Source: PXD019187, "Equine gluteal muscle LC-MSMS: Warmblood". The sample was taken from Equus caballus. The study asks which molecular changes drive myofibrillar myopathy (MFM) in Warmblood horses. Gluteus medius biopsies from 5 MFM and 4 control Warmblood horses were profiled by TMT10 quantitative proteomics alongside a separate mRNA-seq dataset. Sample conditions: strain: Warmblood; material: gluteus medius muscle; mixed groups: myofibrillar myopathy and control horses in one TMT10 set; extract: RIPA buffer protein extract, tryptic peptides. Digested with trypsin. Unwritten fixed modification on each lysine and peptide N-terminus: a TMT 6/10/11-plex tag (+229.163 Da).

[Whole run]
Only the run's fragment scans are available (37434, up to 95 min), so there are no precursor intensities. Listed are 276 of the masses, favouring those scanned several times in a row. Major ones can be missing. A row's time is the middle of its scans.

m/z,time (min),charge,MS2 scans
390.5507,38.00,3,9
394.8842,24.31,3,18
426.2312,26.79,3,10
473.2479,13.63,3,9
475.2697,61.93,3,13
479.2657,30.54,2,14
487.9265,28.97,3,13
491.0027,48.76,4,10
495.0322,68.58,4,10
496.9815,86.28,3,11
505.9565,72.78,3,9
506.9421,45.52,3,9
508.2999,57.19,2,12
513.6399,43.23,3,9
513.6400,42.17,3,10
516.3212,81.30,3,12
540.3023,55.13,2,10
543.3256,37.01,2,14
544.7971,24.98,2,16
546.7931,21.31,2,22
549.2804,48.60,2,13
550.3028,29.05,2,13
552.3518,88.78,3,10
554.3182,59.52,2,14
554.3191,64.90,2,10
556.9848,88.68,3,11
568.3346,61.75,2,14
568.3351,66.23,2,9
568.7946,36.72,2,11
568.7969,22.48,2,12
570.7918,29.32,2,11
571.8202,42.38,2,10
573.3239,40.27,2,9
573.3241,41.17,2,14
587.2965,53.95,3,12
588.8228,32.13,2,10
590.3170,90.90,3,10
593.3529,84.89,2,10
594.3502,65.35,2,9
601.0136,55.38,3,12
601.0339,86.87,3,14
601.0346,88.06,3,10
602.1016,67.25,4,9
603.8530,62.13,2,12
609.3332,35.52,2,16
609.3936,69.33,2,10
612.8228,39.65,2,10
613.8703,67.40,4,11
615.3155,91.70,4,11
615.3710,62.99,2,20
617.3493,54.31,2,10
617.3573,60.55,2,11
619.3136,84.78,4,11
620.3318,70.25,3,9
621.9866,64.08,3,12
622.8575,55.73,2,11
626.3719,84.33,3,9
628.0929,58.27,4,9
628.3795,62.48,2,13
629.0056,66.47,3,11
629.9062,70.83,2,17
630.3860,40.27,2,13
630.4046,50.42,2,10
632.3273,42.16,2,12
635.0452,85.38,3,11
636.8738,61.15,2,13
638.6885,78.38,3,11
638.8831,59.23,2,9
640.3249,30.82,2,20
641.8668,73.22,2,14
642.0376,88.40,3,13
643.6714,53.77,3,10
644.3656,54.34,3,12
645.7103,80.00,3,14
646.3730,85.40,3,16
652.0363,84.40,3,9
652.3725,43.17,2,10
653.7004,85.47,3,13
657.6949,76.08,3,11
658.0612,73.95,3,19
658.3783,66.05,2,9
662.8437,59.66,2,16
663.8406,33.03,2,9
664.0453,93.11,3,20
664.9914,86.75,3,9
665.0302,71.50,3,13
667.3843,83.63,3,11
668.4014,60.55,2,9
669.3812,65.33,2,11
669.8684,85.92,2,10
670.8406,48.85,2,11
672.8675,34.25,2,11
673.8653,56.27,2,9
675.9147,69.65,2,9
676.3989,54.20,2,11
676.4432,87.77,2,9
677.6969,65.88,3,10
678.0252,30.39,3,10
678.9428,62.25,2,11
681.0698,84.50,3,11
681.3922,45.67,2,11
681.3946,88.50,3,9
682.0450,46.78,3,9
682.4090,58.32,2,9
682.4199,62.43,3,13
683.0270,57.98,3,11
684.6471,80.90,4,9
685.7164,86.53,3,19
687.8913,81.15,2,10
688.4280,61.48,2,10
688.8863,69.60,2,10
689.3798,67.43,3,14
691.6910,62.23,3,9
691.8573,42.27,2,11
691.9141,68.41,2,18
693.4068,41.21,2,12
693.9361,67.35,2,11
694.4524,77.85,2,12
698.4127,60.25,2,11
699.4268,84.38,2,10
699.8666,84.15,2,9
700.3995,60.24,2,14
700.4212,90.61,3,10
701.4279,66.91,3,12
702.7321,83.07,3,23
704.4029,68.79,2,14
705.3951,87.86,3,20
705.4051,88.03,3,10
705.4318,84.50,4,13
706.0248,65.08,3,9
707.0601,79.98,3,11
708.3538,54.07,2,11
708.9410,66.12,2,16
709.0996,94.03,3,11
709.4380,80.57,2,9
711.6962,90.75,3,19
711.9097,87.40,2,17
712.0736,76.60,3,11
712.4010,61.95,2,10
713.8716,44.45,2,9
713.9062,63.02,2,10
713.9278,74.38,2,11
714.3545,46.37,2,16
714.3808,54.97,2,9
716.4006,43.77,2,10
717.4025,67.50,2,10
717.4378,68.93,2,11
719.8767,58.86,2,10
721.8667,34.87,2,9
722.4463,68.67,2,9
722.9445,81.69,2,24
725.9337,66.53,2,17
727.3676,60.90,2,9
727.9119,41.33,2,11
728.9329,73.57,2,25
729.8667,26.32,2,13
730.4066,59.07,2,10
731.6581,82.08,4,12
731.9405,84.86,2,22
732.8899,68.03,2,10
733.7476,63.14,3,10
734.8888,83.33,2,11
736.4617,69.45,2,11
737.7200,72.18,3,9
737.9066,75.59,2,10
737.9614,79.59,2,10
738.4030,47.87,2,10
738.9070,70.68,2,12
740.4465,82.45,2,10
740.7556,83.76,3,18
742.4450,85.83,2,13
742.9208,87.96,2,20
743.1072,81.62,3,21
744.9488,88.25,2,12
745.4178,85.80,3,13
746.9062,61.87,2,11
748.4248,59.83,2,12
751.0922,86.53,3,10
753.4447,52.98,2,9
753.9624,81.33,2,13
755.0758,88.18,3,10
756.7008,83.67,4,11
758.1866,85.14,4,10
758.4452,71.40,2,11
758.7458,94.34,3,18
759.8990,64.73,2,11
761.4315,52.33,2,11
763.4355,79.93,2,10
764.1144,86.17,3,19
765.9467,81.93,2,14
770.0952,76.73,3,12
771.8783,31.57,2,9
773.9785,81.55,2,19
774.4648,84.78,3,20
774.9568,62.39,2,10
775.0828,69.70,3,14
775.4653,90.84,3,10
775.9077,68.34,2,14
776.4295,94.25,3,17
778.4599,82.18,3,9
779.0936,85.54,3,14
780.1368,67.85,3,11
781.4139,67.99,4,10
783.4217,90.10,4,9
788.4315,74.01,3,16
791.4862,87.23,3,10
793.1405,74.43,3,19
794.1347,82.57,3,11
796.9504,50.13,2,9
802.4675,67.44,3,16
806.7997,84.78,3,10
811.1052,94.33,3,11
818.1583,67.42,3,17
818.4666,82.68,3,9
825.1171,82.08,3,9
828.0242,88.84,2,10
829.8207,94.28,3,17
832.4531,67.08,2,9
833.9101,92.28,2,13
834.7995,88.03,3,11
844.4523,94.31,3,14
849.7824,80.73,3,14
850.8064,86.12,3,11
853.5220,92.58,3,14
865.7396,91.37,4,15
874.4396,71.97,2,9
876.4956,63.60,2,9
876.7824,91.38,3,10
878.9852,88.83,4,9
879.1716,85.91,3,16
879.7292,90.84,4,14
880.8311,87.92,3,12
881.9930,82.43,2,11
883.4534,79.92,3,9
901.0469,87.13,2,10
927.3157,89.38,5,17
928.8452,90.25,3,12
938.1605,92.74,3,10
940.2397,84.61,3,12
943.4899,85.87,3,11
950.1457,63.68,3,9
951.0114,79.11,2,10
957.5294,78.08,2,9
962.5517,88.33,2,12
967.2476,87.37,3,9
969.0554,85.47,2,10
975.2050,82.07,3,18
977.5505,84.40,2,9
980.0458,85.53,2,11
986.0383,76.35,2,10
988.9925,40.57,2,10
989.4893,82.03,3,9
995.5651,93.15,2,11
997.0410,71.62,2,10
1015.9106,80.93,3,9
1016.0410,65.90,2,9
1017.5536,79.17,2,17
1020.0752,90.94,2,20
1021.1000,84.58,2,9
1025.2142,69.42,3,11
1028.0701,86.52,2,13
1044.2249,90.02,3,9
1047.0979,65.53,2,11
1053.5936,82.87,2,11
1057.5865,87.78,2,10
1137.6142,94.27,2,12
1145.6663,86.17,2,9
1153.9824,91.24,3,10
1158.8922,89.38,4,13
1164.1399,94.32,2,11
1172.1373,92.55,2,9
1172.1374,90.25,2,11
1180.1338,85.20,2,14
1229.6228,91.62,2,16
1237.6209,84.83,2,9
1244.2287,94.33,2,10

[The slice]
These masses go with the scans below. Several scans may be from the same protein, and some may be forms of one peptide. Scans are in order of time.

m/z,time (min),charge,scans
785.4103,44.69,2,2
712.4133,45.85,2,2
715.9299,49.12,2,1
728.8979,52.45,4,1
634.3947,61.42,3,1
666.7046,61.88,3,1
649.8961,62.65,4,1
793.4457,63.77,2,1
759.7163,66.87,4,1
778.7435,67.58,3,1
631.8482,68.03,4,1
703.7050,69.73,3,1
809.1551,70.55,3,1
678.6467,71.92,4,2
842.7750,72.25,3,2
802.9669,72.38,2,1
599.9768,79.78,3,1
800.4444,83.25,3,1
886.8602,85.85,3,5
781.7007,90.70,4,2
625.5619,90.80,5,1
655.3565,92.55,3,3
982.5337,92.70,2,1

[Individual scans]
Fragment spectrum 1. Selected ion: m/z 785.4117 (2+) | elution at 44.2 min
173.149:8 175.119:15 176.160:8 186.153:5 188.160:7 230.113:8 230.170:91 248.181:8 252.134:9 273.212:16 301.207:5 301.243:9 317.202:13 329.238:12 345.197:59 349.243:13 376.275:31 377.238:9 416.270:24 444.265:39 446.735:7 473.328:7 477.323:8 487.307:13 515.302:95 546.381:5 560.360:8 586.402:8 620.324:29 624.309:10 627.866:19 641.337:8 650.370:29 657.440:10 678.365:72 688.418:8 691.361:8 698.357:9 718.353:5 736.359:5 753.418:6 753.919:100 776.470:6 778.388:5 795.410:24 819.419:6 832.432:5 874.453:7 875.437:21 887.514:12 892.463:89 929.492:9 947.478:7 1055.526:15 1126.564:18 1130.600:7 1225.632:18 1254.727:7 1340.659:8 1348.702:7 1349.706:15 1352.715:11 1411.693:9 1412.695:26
Proposed sequence: DVAYPPGPPSNAR (prob. 99%)
Source protein: Titin (TTN, A0A5F5PKC5)
Explained peaks: 175.119 [y1], 230.170 [whole tag], 252.134 [internal-PPG], 317.202 [a1], 345.197 [b1], 416.270 [a2], 444.265 [b2], 446.735 [y9^2], 487.307 [a3], 515.302 [b3], 624.309 [y6-17], 641.337 [y6], 650.370 [a4], 678.365 [b4], 698.357 [y7], 778.388 [y8-17], 795.410 [y8], 874.453 [y9-18], 875.437 [y9-17], 892.463 [y9], 929.492 [b7], 1055.526 [y10], 1126.564 [y11], 1225.632 [y12]

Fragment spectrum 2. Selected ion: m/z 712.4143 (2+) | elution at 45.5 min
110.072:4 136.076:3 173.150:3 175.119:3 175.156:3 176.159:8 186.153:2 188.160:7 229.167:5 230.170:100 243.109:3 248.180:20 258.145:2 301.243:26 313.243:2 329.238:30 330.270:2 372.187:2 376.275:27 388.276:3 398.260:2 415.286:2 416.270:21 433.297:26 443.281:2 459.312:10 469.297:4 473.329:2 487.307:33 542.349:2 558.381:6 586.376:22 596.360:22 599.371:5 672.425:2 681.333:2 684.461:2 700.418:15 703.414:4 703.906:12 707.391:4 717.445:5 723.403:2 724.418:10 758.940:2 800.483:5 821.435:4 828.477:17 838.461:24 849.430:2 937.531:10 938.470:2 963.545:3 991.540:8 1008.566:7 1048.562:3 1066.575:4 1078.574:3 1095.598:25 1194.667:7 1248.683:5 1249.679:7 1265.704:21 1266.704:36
Proposed sequence: VSAVNQYGK (prob. 99%)
Source protein: Titin (TTN, A0A5F5PKC5)
Explained peaks: 136.076 [imm(Y)], 230.170 [whole tag], 243.109 [internal-NQ], 258.145 [internal-SAV], 301.243 [a1], 329.238 [b1], 372.187 [internal-SAVN], 376.275 [y1], 388.276 [a2], 398.260 [b2-18], 415.286 [y2-18], 416.270 [b2], 433.297 [y2], 459.312 [a3], 469.297 [b3-18], 487.307 [b3], 558.381 [a4], 586.376 [b4], 596.360 [y3], 672.425 [a5], 700.418 [b5], 703.414 [parent-18^2], 703.906 [parent-17^2], 707.391 [y4-17], 724.418 [y4], 800.483 [a6], 821.435 [y5-17], 828.477 [b6], 838.461 [y5], 937.531 [y6], 963.545 [a7], 991.540 [b7], 1008.566 [y7], 1048.562 [b8], 1078.574 [y8-17], 1095.598 [y8]

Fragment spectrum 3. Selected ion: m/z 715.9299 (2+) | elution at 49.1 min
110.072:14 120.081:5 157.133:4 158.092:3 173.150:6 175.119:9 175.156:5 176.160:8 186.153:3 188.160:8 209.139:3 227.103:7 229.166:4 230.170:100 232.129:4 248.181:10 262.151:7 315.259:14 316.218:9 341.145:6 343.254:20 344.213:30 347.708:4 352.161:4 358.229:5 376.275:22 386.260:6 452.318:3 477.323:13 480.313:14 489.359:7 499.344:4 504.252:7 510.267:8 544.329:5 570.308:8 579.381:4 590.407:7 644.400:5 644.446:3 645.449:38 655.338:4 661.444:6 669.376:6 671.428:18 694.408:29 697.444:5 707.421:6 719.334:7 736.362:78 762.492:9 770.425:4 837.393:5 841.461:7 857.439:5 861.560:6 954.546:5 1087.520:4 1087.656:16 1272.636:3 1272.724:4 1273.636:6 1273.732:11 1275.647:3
Proposed sequence: NPEVTAITK (prob. 99%)
Source protein: Titin (TTN, A0A5F5PKC5)
Explained peaks: 230.170 [whole tag], 316.218 [a1], 344.213 [b1], 376.275 [y1], 477.323 [y2], 544.329 [y8^2], 570.308 [b3], 590.407 [y3], 661.444 [y4], 669.376 [b4], 707.421 [parent-17^2], 762.492 [y5], 770.425 [b5], 841.461 [b6], 861.560 [y6], 954.546 [b7], 1087.656 [y8]

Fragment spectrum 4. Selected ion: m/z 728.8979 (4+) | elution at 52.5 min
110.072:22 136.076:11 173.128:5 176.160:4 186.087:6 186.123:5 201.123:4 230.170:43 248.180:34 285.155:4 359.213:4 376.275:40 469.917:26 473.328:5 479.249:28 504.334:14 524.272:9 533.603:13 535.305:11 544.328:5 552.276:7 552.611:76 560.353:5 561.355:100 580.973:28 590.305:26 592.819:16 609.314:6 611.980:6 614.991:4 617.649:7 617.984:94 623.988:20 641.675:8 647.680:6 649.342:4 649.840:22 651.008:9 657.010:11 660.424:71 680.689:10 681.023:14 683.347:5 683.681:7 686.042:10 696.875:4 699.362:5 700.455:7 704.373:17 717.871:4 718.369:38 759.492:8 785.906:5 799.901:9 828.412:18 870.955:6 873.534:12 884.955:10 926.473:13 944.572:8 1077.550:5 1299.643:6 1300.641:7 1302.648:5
Proposed sequence: ETHKDDGGHYGITVANVVGQK (prob. 99%)
Source protein: Titin (TTN, A0A5F5PKC5)
Explained peaks: 110.072 [imm(H)], 136.076 [imm(Y)], 173.128 [internal-TV-28], 186.087 [internal-AN], 201.123 [internal-TV], 230.170 [whole tag], 285.155 [internal-VAN], 359.213 [b1], 376.275 [y1], 479.249 [b9^3], 504.334 [y2], 533.603 [b10^3], 535.305 [b5^2], 544.328 [y3-17], 552.611 [b11^3], 561.355 [y3], 590.305 [b12^3], 592.819 [b6^2], 623.988 [b13^3], 649.840 [b8^2], 657.010 [b14^3], 660.424 [y4], 680.689 [b15^3], 681.023 [b15^3+i], 718.369 [b9^2], 759.492 [y5], 799.901 [b10^2], 828.412 [b11^2], 873.534 [y6], 884.955 [b12^2], 926.473 [b13-18^2], 944.572 [y7], 1077.550 [b16^2]

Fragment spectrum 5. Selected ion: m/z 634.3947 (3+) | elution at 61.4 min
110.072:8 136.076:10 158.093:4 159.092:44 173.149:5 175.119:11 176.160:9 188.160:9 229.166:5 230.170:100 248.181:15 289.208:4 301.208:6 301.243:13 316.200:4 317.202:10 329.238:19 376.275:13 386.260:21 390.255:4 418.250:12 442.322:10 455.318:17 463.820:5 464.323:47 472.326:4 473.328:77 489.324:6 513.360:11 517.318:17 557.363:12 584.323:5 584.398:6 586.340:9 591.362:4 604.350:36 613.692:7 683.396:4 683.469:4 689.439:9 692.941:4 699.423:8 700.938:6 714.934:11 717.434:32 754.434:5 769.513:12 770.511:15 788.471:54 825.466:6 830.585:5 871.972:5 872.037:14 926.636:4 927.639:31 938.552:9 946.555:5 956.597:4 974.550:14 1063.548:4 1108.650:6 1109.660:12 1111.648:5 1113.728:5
Proposed sequence: STVSLAWPKPK (prob. 99%)
Source protein: Titin (TTN, A0A5F5PKC5)
Explained peaks: 159.092 [imm(W)], 230.170 [whole tag], 289.208 [a1], 317.202 [b1], 376.275 [y1], 390.255 [a2], 418.250 [b2], 455.318 [y2-18], 464.323 [y4^2], 473.328 [y2], 489.324 [a3], 517.318 [b3], 557.363 [y5^2], 586.340 [b4-18], 604.350 [b4], 689.439 [a5], 692.941 [y8^2], 699.423 [b5-18], 714.934 [b9^2], 717.434 [b5], 788.471 [b6], 830.585 [y3], 927.639 [y4], 946.555 [a7], 974.550 [b7], 1113.728 [y5]

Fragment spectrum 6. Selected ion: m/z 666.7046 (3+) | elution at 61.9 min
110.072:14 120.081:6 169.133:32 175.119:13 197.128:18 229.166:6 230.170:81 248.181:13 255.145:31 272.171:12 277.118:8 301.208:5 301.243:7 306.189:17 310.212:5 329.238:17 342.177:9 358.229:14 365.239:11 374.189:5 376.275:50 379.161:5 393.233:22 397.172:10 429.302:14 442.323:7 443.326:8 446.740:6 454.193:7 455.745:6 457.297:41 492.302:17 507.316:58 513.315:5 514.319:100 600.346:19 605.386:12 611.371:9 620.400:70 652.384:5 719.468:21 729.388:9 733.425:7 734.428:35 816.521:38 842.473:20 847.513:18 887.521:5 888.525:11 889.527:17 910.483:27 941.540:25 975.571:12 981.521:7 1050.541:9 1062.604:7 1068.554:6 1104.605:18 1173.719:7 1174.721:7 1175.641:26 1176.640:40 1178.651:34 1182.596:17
Proposed sequence: AGVGPPSDASNPVLMK (prob. 99%)
Source protein: Titin (TTN, A0A5F5PKC5)
Explained peaks: 230.170 [whole tag], 301.208 [b1], 310.212 [internal-PVL], 358.229 [b2], 376.275 [y1], 397.172 [internal-PPSD], 429.302 [a3], 457.297 [b3], 507.316 [y2], 514.319 [b4], 611.371 [b5], 620.400 [y3], 719.468 [y4], 816.521 [y5], 910.483 [b8], 981.521 [b9], 1050.541 [b10-18], 1068.554 [b10], 1182.596 [b11]

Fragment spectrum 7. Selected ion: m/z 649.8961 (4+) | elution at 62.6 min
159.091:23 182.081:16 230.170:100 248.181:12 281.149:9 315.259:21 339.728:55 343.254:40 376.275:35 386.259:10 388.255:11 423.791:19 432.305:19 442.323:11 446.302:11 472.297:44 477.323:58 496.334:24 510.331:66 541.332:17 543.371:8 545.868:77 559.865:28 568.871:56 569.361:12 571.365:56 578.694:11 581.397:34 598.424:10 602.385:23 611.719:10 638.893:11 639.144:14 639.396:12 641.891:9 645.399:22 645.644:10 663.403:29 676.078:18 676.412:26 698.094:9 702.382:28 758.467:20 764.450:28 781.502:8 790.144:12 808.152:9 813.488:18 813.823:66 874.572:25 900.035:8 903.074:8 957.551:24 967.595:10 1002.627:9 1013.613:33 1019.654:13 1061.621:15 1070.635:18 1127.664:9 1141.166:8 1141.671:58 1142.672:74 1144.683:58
Proposed sequence: IEVPISGRPKPTVTWTK (prob. 99%)
Source protein: Titin (TTN, A0A5F5PKC5)
Explained peaks: 159.091 [imm(W)], 230.170 [whole tag], 315.259 [a1], 343.254 [b1], 376.275 [y1], 472.297 [b2], 477.323 [y2], 541.332 [b8^2], 543.371 [a3], 571.365 [b3], 578.694 [b12^3], 611.719 [b13^3], 645.399 [b14^3], 645.644 [parent-17^4], 663.403 [y3], 676.078 [y14^3], 676.412 [y14^3+i], 758.467 [y9^2], 764.450 [y4], 781.502 [b5], 900.035 [y12-17^2], 967.595 [b14^2], 1013.613 [y14^2], 1061.621 [y7], 1127.664 [y16^2]

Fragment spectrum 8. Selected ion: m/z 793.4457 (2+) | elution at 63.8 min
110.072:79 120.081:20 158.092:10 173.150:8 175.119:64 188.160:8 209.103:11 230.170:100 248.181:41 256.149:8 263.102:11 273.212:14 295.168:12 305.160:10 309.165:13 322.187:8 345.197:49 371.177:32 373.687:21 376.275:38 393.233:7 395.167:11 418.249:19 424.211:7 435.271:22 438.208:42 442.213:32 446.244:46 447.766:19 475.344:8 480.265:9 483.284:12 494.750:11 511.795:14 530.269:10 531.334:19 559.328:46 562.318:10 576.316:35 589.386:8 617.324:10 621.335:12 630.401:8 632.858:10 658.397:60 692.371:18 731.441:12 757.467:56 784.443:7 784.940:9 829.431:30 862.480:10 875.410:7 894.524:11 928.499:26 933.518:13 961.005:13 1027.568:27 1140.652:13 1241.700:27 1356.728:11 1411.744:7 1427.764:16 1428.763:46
Proposed sequence: DTIVVHAGELFR (prob. 99%)
Source protein: Titin (TTN, A0A5F5PKC5)
Explained peaks: 110.072 [imm(H)], 120.081 [imm(F)], 158.092 [y1-17], 175.119 [y1], 209.103 [internal-HA], 230.170 [whole tag], 305.160 [y2-17], 322.187 [y2], 345.197 [b1], 395.167 [internal-HAGE], 418.249 [a2], 435.271 [y3], 446.244 [b2], 447.766 [b6^2], 483.284 [b7^2], 511.795 [b8^2], 531.334 [a3], 559.328 [b3], 562.318 [y10-17^2], 576.316 [b9^2], 621.335 [y5], 630.401 [a4], 632.858 [b10^2], 658.397 [b4], 692.371 [y6], 757.467 [b5], 784.443 [parent-18^2], 784.940 [parent-17^2], 829.431 [y7], 894.524 [b6], 928.499 [y8], 1027.568 [y9], 1140.652 [y10], 1241.700 [y11]

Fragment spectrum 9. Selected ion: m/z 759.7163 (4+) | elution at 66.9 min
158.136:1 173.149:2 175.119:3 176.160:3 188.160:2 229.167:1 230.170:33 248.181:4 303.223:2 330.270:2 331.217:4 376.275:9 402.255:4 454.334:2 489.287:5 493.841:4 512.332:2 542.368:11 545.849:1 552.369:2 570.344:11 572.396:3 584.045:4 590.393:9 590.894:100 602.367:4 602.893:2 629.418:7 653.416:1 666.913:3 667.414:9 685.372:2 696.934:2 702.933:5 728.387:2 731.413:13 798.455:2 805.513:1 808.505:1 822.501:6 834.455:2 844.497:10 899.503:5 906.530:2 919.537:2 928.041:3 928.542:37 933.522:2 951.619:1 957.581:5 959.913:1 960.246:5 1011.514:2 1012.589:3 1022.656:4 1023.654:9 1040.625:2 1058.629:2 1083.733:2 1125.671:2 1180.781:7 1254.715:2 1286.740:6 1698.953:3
Proposed sequence: TASIEIITLDKPDPPKGPVK (prob. 99%)
Source protein: Titin (TTN, A0A5F5PKC5)
Explained peaks: 230.170 [whole tag], 303.223 [a1], 331.217 [b1], 376.275 [y1], 402.255 [b2], 489.287 [b3], 493.841 [y5^2], 512.332 [internal-PKG], 542.368 [y6^2], 552.369 [internal-PPK], 570.344 [internal-DKP], 572.396 [y3], 584.045 [y10^3], 590.894 [y7^2], 602.367 [b4], 629.418 [y4], 685.372 [internal-DKPD], 696.934 [y9^2], 731.413 [b5], 805.513 [internal-PPKGPV], 822.501 [b11^2], 844.497 [b6], 919.537 [b13-18^2], 928.542 [b13^2], 957.581 [b7], 1040.625 [b8-18], 1058.629 [b8], 1083.733 [y6], 1180.781 [y7], 1286.740 [b10]

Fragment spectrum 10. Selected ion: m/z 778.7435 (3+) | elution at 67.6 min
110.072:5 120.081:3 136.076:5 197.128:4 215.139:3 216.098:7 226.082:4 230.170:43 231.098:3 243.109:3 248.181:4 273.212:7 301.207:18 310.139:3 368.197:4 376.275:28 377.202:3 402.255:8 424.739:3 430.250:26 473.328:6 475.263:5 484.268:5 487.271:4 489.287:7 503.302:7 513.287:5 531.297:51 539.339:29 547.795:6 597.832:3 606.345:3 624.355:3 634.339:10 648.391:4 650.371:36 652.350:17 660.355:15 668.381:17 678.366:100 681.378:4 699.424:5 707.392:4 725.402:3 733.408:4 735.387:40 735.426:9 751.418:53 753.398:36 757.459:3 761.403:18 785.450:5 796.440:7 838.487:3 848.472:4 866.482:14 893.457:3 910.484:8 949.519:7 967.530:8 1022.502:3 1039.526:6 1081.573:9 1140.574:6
Proposed sequence: ATSYTITNLTENQEYK (prob. 99%)
Source protein: Titin (TTN, A0A5F5PKC5)
Explained peaks: 136.076 [imm(Y)], 197.128 [internal-TI-18], 215.139 [internal-TI], 216.098 [internal-TN], 230.170 [whole tag], 231.098 [internal-TE], 243.109 [internal-NQ], 273.212 [a1], 301.207 [b1], 376.275 [y1], 402.255 [b2], 489.287 [b3], 539.339 [y2], 624.355 [a4], 634.339 [b4-18], 650.371 [y3-18], 652.350 [b4], 668.381 [y3], 725.402 [a5], 735.387 [b5-18], 753.398 [b5], 796.440 [y4], 838.487 [a6], 848.472 [b6-18], 866.482 [b6], 893.457 [y5-17], 910.484 [y5], 949.519 [b7-18], 967.530 [b7], 1022.502 [y6-17], 1039.526 [y6], 1081.573 [b8], 1140.574 [y7]

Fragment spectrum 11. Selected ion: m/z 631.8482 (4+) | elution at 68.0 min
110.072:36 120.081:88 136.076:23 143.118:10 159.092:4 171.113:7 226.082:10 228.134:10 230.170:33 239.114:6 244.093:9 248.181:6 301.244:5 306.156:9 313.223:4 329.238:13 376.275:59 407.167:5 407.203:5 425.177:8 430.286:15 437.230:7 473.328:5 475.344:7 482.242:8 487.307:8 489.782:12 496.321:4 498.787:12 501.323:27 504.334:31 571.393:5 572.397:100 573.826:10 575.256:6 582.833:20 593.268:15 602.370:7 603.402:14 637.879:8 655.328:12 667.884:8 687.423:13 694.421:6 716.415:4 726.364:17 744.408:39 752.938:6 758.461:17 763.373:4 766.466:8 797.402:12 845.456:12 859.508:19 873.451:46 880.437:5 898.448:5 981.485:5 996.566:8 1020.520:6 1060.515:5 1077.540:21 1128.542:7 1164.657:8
Proposed sequence: VTAENEFGIGLPAHTADPVK (prob. 99%)
Source protein: Titin (TTN, A0A5F5PKC5)
Explained peaks: 110.072 [imm(H)], 120.081 [imm(F)], 143.118 [internal-GI-28], 171.113 [internal-GI], 226.082 [internal-EN-18], 228.134 [internal-GIG], 230.170 [whole tag], 239.114 [internal-HT], 244.093 [internal-EN], 301.244 [a1], 306.156 [internal-PAH], 329.238 [b1], 376.275 [y1], 407.203 [internal-PAHT], 425.177 [internal-HTAD], 430.286 [b2], 473.328 [a3], 475.344 [y2], 489.782 [y7-18^2], 498.787 [y7^2], 501.323 [b3], 572.397 [y3], 573.826 [y9-18^2], 582.833 [y9^2], 593.268 [internal-PAHTAD], 667.884 [y11^2], 687.423 [y4], 716.415 [a5], 744.408 [b5], 752.938 [y13^2], 758.461 [y5], 845.456 [a6], 859.508 [y6], 873.451 [b6], 996.566 [y7], 1020.520 [b7], 1060.515 [b8-17], 1077.540 [b8], 1164.657 [y9]
Likely co-fragmented peptide: YFDAATTEYVQK/3 at m/z 632.00, with 504.334 [y2], 603.402 [y3], 655.328 [b3], 726.364 [b4], 766.466 [y4], 797.402 [b5], 898.448 [b6], 1128.542 [b8]

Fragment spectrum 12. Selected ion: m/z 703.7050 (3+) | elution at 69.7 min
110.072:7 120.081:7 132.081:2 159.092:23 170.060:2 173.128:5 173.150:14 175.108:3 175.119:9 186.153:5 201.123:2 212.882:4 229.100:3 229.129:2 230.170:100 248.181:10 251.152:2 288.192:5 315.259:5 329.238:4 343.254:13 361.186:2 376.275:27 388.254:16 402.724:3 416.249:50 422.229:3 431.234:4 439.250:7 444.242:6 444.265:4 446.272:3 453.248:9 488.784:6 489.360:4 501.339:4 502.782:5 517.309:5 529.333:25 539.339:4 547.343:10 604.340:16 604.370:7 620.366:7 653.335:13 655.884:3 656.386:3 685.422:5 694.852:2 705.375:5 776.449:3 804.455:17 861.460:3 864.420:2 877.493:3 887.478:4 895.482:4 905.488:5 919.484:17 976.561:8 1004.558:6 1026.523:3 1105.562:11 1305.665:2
Proposed sequence: RDTTTTVWDTVSATVAR (prob. 99%)
Source protein: Titin (TTN, A0A5F5PKC5)
Explained peaks: 159.092 [imm(W)], 175.119 [y1], 229.129 [y2-17], 230.170 [whole tag], 251.152 [b2^2], 402.724 [b5^2], 444.242 [b6-18^2], 446.272 [y4], 453.248 [b6^2], 502.782 [b7^2], 517.309 [y5], 604.340 [y6], 653.335 [b9^2], 694.852 [b10-18^2], 877.493 [a6], 887.478 [b6-18], 905.488 [b6], 919.484 [y9], 976.561 [a7], 1004.558 [b7], 1105.562 [y10], 1305.665 [b9]

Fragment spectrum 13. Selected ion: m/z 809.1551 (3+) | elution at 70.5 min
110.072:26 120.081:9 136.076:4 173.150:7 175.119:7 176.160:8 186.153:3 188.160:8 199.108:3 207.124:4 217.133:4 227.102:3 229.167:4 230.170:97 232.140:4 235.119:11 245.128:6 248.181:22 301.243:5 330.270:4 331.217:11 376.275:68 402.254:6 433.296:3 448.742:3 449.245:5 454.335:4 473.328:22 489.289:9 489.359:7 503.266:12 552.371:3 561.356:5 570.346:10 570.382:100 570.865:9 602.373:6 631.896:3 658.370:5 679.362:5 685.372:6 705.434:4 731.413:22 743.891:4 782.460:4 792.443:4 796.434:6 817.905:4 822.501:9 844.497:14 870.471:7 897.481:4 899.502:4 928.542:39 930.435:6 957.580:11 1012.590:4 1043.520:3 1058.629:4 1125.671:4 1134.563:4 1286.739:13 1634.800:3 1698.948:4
Compared with scan 9, this peptide measures about 610.39 Da lighter. The peaks in common include that scan's b5, b6, b7, b8, b10, b11^2, b13^2 and y1. Moved by the same mass: scan 9's y6 to 473.328 (y2 here), y7 to 570.382 (y3 here).
Proposed sequence: TASIEIITLDKPDPPK (prob. 99%)
Source protein: Titin (TTN, A0A5F5PKC5)
Explained peaks: 230.170 [whole tag], 331.217 [b1], 376.275 [y1], 402.254 [b2], 473.328 [y2], 489.289 [b3], 552.371 [y3-18], 561.356 [y6-18^2], 570.346 [internal-DKP], 570.382 [y3], 602.373 [b4], 685.372 [internal-DKPD], 731.413 [b5], 782.460 [y5], 822.501 [b11^2], 844.497 [b6], 928.542 [b13^2], 957.580 [b7], 1058.629 [b8], 1286.739 [b10]

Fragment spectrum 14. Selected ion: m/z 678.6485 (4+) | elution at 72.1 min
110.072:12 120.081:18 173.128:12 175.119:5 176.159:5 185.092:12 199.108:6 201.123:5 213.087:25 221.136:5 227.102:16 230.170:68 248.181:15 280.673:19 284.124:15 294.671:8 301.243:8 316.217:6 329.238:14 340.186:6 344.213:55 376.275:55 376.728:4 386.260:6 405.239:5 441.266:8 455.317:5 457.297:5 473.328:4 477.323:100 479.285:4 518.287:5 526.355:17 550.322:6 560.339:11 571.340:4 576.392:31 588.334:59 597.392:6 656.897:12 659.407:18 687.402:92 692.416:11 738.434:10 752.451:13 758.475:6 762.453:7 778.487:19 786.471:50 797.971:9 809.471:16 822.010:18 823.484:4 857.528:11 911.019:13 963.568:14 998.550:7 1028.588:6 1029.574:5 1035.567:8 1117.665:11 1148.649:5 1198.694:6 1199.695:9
Proposed sequence: NPFVVPDAPKAPEITTVTK (prob. 99%)
Source protein: Titin (TTN, A0A5F5PKC5)
Explained peaks: 120.081 [imm(F)], 173.128 [internal-TV-28], 185.092 [internal-PD-28], 199.108 [internal-PE-28], 201.123 [internal-TV], 213.087 [internal-PD], 227.102 [internal-PE], 230.170 [whole tag], 284.124 [internal-PDA], 316.217 [a1], 340.186 [internal-PEI], 344.213 [b1], 376.275 [y1], 441.266 [b2], 455.317 [internal-PK], 477.323 [y2], 526.355 [internal-APK], 560.339 [a3], 576.392 [y3], 588.334 [b3], 597.392 [internal-APKA], 659.407 [a4], 687.402 [b4], 738.434 [internal-PDAPK], 752.451 [internal-PKAPE], 758.475 [a5], 762.453 [b10^2], 778.487 [y5], 786.471 [b5], 797.971 [b11^2], 809.471 [internal-PDAPKA], 822.010 [y11^2], 857.528 [y12^2], 911.019 [b13^2], 963.568 [y14^2], 998.550 [b7], 1117.665 [y8]

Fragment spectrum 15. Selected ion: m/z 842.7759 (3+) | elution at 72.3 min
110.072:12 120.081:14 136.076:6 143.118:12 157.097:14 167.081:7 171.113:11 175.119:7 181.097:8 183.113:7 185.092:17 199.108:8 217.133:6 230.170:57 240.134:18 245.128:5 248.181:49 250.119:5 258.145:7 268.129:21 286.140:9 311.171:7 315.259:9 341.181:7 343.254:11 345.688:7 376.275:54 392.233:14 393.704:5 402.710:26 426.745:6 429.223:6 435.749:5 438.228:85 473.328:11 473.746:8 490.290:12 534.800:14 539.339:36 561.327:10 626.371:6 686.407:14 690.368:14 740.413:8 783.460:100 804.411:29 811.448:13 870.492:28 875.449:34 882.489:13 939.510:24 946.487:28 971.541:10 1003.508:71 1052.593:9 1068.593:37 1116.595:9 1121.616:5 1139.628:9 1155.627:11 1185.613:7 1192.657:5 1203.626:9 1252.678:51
Proposed sequence: IM(ox)AENAAGISAPSPTSPFYK (prob. 99%)
Source protein: Titin (TTN, A0A5F5PKC5)
Explained peaks: 120.081 [imm(F)], 136.076 [imm(Y)], 143.118 [internal-GI-28], 157.097 [internal-PS-28], 167.081 [internal-PS-18], 171.113 [internal-GI], 181.097 [internal-PT-18], 185.092 [internal-PS], 199.108 [internal-PT], 217.133 [internal-PF-28], 230.170 [whole tag], 240.134 [internal-GIS-18], 245.128 [internal-PF], 258.145 [internal-GIS], 268.129 [internal-SPT-18], 286.140 [internal-SPT], 315.259 [a1], 343.254 [b1], 376.275 [y1], 392.233 [y4^2], 426.745 [y5-18^2], 435.749 [y5^2], 490.290 [b2], 534.800 [y7^2], 539.339 [y2], 561.327 [b3], 626.371 [b4-64], 686.407 [y3], 690.368 [b4], 740.413 [b5-64], 783.460 [y4], 804.411 [b5], 811.448 [b6-64], 870.492 [y5], 875.449 [b6], 882.489 [b7-64], 939.510 [b8-64], 946.487 [b7], 971.541 [y6], 1003.508 [b8], 1052.593 [b9-64], 1068.593 [y7], 1116.595 [b9], 1139.628 [b10-64], 1155.627 [y8], 1185.613 [b10-18], 1203.626 [b10], 1252.678 [y9]

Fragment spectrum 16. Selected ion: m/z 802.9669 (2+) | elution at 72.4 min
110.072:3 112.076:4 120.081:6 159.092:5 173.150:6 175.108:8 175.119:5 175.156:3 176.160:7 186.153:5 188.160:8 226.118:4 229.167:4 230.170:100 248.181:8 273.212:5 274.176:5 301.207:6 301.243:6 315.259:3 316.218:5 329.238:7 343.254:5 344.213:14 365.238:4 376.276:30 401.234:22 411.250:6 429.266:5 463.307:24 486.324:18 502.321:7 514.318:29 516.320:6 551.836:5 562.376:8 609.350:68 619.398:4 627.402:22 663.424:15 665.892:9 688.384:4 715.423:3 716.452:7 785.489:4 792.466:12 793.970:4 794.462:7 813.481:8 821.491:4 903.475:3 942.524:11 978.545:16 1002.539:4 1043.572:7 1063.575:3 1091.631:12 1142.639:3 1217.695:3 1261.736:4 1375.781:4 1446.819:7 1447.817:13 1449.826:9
Proposed sequence: NGILWETVSK (prob. 99%)
Source protein: Titin (TTN, A0A5F5PKC5)
Explained peaks: 159.092 [imm(W)], 230.170 [whole tag], 316.218 [a1], 344.213 [b1], 376.276 [y1], 401.234 [b2], 463.307 [y2], 486.324 [a3], 514.318 [b3], 562.376 [y3], 627.402 [b4], 663.424 [y4], 785.489 [a5], 792.466 [y5], 793.970 [parent-18^2], 794.462 [parent-17^2], 813.481 [b5], 942.524 [b6], 978.545 [y6], 1043.572 [b7], 1091.631 [y7], 1142.639 [b8], 1261.736 [y9]

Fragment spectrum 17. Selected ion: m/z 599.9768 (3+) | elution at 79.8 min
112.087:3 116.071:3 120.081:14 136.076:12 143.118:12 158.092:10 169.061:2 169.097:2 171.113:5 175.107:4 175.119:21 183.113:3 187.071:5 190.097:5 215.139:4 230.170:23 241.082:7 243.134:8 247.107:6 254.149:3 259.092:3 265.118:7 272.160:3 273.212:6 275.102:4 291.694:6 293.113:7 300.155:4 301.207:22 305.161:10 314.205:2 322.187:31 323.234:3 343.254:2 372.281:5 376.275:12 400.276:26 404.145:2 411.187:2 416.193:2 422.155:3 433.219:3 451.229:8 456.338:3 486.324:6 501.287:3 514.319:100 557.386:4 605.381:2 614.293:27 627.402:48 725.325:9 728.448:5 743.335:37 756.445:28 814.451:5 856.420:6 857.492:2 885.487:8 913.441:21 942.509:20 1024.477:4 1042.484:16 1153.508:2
Proposed sequence: AVNLEEGIEYEFR (prob. 99%)
Source protein: Titin (TTN, A0A5F5PKC5)
Explained peaks: 112.087 [imm(R-17)], 120.081 [imm(F)], 136.076 [imm(Y)], 143.118 [internal-GI-28], 158.092 [y1-17], 169.061 [internal-EG-18], 171.113 [internal-GI], 175.119 [y1], 187.071 [internal-EG], 215.139 [internal-LE-28], 230.170 [whole tag], 241.082 [internal-EE-18], 243.134 [internal-LE], 259.092 [internal-EE], 265.118 [internal-EY-28], 273.212 [a1], 275.102 [internal-EY-18], 293.113 [internal-EY], 300.155 [internal-EGI], 301.207 [b1], 305.161 [y2-17], 322.187 [y2], 372.281 [a2], 400.276 [b2], 404.145 [internal-EYE-18], 422.155 [internal-EYE], 433.219 [y3-18], 451.229 [y3], 486.324 [a3], 514.319 [b3], 614.293 [y4], 627.402 [b4], 725.325 [y5-18], 728.448 [a5], 743.335 [y5], 756.445 [b5], 856.420 [y6], 857.492 [a6], 885.487 [b6], 913.441 [y7], 942.509 [b7], 1024.477 [y8-18], 1042.484 [y8], 1153.508 [y9-18]

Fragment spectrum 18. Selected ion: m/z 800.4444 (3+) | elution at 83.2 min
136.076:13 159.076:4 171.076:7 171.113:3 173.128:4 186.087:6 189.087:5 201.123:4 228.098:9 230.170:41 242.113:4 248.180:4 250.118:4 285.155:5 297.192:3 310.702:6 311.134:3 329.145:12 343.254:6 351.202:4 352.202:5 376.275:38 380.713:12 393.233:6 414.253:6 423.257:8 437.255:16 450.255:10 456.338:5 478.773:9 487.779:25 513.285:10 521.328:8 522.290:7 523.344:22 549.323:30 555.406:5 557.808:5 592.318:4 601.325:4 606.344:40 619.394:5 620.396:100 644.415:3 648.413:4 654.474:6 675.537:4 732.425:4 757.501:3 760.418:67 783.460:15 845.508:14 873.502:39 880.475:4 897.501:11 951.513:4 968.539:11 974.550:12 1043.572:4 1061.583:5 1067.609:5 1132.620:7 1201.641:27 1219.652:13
Proposed sequence: YGVGPGITSASIVANYPFK (prob. 99%)
Source protein: Titin (TTN, A0A5F5PKC5)
Explained peaks: 136.076 [imm(Y)], 159.076 [internal-SA], 171.076 [internal-TS-18], 171.113 [internal-GI], 173.128 [internal-SI-28], 186.087 [internal-AN], 189.087 [internal-TS], 201.123 [internal-SI], 230.170 [whole tag], 285.155 [internal-VAN], 310.702 [y3^2], 376.275 [y1], 393.233 [b1], 450.255 [b2], 521.328 [a3], 523.344 [y2], 549.323 [b3], 606.344 [b4], 620.396 [y3], 732.425 [a6], 760.418 [b6], 783.460 [y4], 845.508 [a7], 873.502 [b7], 880.475 [y5-17], 897.501 [y5], 951.513 [y6-17], 968.539 [y6], 974.550 [b8], 1043.572 [b9-18], 1061.583 [b9], 1067.609 [y7], 1132.620 [b10], 1201.641 [b11-18], 1219.652 [b11]

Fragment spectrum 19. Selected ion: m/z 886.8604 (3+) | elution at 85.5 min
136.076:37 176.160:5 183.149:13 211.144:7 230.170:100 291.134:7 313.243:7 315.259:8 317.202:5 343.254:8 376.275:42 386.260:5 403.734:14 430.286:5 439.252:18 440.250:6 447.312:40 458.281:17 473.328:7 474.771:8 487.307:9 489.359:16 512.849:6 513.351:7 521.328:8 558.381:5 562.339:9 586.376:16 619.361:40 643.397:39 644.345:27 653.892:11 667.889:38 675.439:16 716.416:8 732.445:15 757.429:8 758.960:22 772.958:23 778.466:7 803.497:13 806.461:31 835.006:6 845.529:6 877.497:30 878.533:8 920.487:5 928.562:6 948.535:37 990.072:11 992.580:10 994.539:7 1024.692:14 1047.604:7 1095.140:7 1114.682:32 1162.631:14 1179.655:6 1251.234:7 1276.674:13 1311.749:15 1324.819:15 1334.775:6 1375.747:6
Proposed sequence: IDADIYGKPIPTIQWIK (prob. 99%)
Source protein: Titin (TTN, A0A5F5PKC5)
Explained peaks: 136.076 [imm(Y)], 230.170 [whole tag], 315.259 [a1], 343.254 [b1], 376.275 [y1], 430.286 [a2], 440.250 [internal-PTIQ], 458.281 [b2], 489.359 [y2], 644.345 [b4], 667.889 [b8^2], 675.439 [y3], 716.416 [b9^2], 757.429 [b5], 772.958 [b10^2], 803.497 [y4], 920.487 [b6], 992.580 [b14^2], 1114.682 [y7], 1324.819 [y9], 1334.775 [b8]

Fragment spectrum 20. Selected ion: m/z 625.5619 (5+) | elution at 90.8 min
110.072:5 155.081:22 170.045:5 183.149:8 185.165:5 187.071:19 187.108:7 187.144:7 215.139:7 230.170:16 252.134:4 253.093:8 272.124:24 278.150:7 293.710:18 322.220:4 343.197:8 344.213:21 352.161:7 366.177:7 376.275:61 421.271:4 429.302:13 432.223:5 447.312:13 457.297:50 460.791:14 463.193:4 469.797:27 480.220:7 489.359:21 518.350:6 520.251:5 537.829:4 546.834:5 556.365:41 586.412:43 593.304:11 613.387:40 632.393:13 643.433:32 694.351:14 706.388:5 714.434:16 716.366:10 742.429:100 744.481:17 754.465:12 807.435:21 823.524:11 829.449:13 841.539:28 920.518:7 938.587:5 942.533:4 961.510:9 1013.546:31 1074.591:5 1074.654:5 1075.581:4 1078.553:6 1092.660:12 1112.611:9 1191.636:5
Proposed sequence: NIVGEVGDVITIQVHDIPGPPTGPIK (prob. 99%)
Source protein: Titin (TTN, A0A5F5PKC5)
Explained peaks: 110.072 [imm(H)], 155.081 [internal-PG], 187.071 [internal-GE], 187.144 [internal-IT-28], 215.139 [internal-IT], 230.170 [whole tag], 252.134 [internal-PGP], 253.093 [internal-HD], 272.124 [internal-VGD], 293.710 [y3^2], 322.220 [y4^2], 343.197 [internal-TIQ], 344.213 [b1], 352.161 [internal-VHD], 366.177 [internal-HDI], 376.275 [y1], 421.271 [y6^2], 429.302 [a2], 457.297 [b2], 460.791 [y7-18^2], 469.797 [y7^2], 480.220 [internal-QVHD], 489.359 [y2], 537.829 [y9-18^2], 546.834 [y9^2], 556.365 [b3], 586.412 [y3], 613.387 [b4], 643.433 [y4], 714.434 [a5], 742.429 [b5], 744.481 [y5], 823.524 [y6-18], 841.539 [y6], 938.587 [y7], 1013.546 [b8], 1074.654 [y9-18], 1092.660 [y9], 1112.611 [b9]

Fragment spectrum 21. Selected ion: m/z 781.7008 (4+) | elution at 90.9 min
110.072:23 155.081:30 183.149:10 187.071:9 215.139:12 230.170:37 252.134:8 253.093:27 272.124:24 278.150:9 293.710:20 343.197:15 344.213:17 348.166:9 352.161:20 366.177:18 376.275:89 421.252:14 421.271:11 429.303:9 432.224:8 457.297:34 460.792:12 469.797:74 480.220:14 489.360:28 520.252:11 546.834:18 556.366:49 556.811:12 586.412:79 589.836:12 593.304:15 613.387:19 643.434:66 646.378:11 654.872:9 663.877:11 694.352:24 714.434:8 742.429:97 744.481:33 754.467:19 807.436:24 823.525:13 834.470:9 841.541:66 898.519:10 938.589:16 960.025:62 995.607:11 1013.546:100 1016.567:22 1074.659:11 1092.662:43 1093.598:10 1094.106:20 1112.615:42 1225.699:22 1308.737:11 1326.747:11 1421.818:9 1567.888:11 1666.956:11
Same neutral mass as scan 20, at another charge and at about the same time. Recurring here: scan 20's y4, y5, y6, y6^2, y7, y7^2, y9 and y9^2.
Proposed sequence: NIVGEVGDVITIQVHDIPGPPTGPIK (prob. 99%)
Source protein: Titin (TTN, A0A5F5PKC5)
Explained peaks: 110.072 [imm(H)], 155.081 [internal-PG], 187.071 [internal-GE], 215.139 [internal-IT], 230.170 [whole tag], 252.134 [internal-PGP], 253.093 [internal-HD], 272.124 [internal-VGD], 293.710 [y3^2], 343.197 [internal-TIQ], 344.213 [b1], 352.161 [internal-VHD], 366.177 [internal-HDI], 376.275 [y1], 421.271 [y6^2], 429.303 [a2], 457.297 [b2], 460.792 [y7-18^2], 469.797 [y7^2], 480.220 [internal-QVHD], 489.360 [y2], 546.834 [y9^2], 556.366 [b3], 586.412 [y3], 613.387 [b4], 643.434 [y4], 714.434 [a5], 742.429 [b5], 744.481 [y5], 823.525 [y6-18], 834.470 [y14-17^2], 841.541 [y6], 898.519 [b7], 938.589 [y7], 960.025 [b16^2], 995.607 [y8], 1013.546 [b8], 1016.567 [b17^2], 1074.659 [y9-18], 1092.662 [y9], 1093.598 [b19^2], 1094.106 [b19^2+i], 1112.615 [b9], 1225.699 [b10], 1308.737 [b11-18], 1326.747 [b11], 1421.818 [b12-18], 1567.888 [b13], 1666.956 [b14]

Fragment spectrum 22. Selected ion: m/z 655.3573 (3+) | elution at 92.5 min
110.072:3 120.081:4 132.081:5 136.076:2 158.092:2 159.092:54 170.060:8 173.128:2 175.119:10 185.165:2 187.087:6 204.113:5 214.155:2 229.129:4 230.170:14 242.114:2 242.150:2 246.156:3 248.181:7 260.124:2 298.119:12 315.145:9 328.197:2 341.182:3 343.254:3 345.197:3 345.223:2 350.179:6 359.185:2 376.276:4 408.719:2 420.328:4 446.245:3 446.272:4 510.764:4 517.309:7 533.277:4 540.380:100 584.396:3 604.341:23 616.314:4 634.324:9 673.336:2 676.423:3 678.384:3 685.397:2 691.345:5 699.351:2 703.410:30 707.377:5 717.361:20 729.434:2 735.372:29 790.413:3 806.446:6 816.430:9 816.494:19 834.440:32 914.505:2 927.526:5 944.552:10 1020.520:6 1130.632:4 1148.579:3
Proposed sequence: DTSTTVWQIVSATVAR (prob. 99%)
Source protein: Titin (TTN, A0A5F5PKC5)
Explained peaks: 158.092 [y1-17], 159.092 [imm(W)], 175.119 [y1], 214.155 [internal-QI-28], 229.129 [y2-17], 230.170 [whole tag], 242.114 [internal-SAT-18], 242.150 [internal-QI], 246.156 [y2], 260.124 [internal-SAT], 315.145 [internal-WQ], 328.197 [y3-17], 345.197 [b1], 345.223 [y3], 446.245 [b2], 446.272 [y4], 517.309 [y5], 533.277 [b3], 604.341 [y6], 616.314 [b4-18], 634.324 [b4], 685.397 [y7-18], 703.410 [y7], 707.377 [a5], 717.361 [b5-18], 735.372 [b5], 806.446 [a6], 816.430 [b6-18], 816.494 [y8], 834.440 [b6], 927.526 [y9-17], 944.552 [y9], 1020.520 [b7], 1130.632 [y10], 1148.579 [b8]

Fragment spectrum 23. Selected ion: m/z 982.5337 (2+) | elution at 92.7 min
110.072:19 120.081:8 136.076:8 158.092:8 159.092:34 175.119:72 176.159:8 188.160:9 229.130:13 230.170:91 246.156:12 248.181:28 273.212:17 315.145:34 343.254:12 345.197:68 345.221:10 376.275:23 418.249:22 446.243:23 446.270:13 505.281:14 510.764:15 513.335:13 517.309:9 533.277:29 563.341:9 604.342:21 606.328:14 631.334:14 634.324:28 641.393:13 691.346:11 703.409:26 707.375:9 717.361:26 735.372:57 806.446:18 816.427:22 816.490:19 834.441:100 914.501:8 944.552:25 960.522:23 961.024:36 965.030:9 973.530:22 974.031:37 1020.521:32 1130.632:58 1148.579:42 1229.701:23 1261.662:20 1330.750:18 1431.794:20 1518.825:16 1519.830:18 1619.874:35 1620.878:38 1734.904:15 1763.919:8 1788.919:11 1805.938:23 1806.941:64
Same neutral mass as scan 22, at another charge and at about the same time. Recurring here: scan 22's y3, y4, y5, y6, y7, y8, y9 and y10.
Proposed sequence: DTSTTVWQIVSATVAR (prob. 99%)
Source protein: Titin (TTN, A0A5F5PKC5)
Explained peaks: 158.092 [y1-17], 159.092 [imm(W)], 175.119 [y1], 229.130 [y2-17], 230.170 [whole tag], 246.156 [y2], 315.145 [internal-WQ], 345.197 [b1], 345.221 [y3], 418.249 [a2], 446.243 [b2], 446.270 [y4], 505.281 [a3], 517.309 [y5], 533.277 [b3], 604.342 [y6], 606.328 [a4], 634.324 [b4], 703.409 [y7], 707.375 [a5], 717.361 [b5-18], 735.372 [b5], 806.446 [a6], 816.427 [b6-18], 816.490 [y8], 834.441 [b6], 944.552 [y9], 973.530 [parent-18^2], 974.031 [parent-17^2], 1020.521 [b7], 1130.632 [y10], 1148.579 [b8], 1229.701 [y11], 1261.662 [b9], 1330.750 [y12], 1431.794 [y13]

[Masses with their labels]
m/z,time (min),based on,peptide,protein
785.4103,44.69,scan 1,DVAYPPGPPSNAR,TTN
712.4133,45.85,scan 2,VSAVNQYGK,TTN
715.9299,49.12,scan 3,NPEVTAITK,TTN
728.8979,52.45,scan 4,ETHKDDGGHYGITVANVVGQK,TTN
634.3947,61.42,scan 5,STVSLAWPKPK,TTN
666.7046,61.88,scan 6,AGVGPPSDASNPVLMK,TTN
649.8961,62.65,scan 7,IEVPISGRPKPTVTWTK,TTN
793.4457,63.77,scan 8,DTIVVHAGELFR,TTN
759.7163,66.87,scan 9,TASIEIITLDKPDPPKGPVK,TTN
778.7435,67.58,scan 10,ATSYTITNLTENQEYK,TTN
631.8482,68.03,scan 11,VTAENEFGIGLPAHTADPVK,TTN
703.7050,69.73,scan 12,RDTTTTVWDTVSATVAR,TTN
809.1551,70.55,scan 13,TASIEIITLDKPDPPK,TTN
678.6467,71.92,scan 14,NPFVVPDAPKAPEITTVTK,TTN
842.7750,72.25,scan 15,IM(ox)AENAAGISAPSPTSPFYK,TTN
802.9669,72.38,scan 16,NGILWETVSK,TTN
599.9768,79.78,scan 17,AVNLEEGIEYEFR,TTN
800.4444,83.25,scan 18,YGVGPGITSASIVANYPFK,TTN
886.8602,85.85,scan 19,IDADIYGKPIPTIQWIK,TTN
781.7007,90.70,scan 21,NIVGEVGDVITIQVHDIPGPPTGPIK,TTN
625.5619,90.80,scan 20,NIVGEVGDVITIQVHDIPGPPTGPIK,TTN
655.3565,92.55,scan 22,DTSTTVWQIVSATVAR,TTN
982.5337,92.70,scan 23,DTSTTVWQIVSATVAR,TTN

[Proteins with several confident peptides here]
- Scans 1, 2, 3, 4, 5, 6, 7, 8, 9, 10, 11, 12, 13, 14, 15, 16, 17, 18, 19, 20, 21, 22 and 23: 21 peptides of Titin (TTN, A0A5F5PKC5). These scans cover residues 21436-21444, 21542-21570, 21869-21879, 22032-22057, 22129-22147, 22191-22200, 22550-22558, 22619-22638, 22703-22718, 23172-23187, 23441-23469, 23622-23640, 23997-24016, 24139-24155, 24181-24221, 24253-24269 and 24374-24386 of its 34359 residues.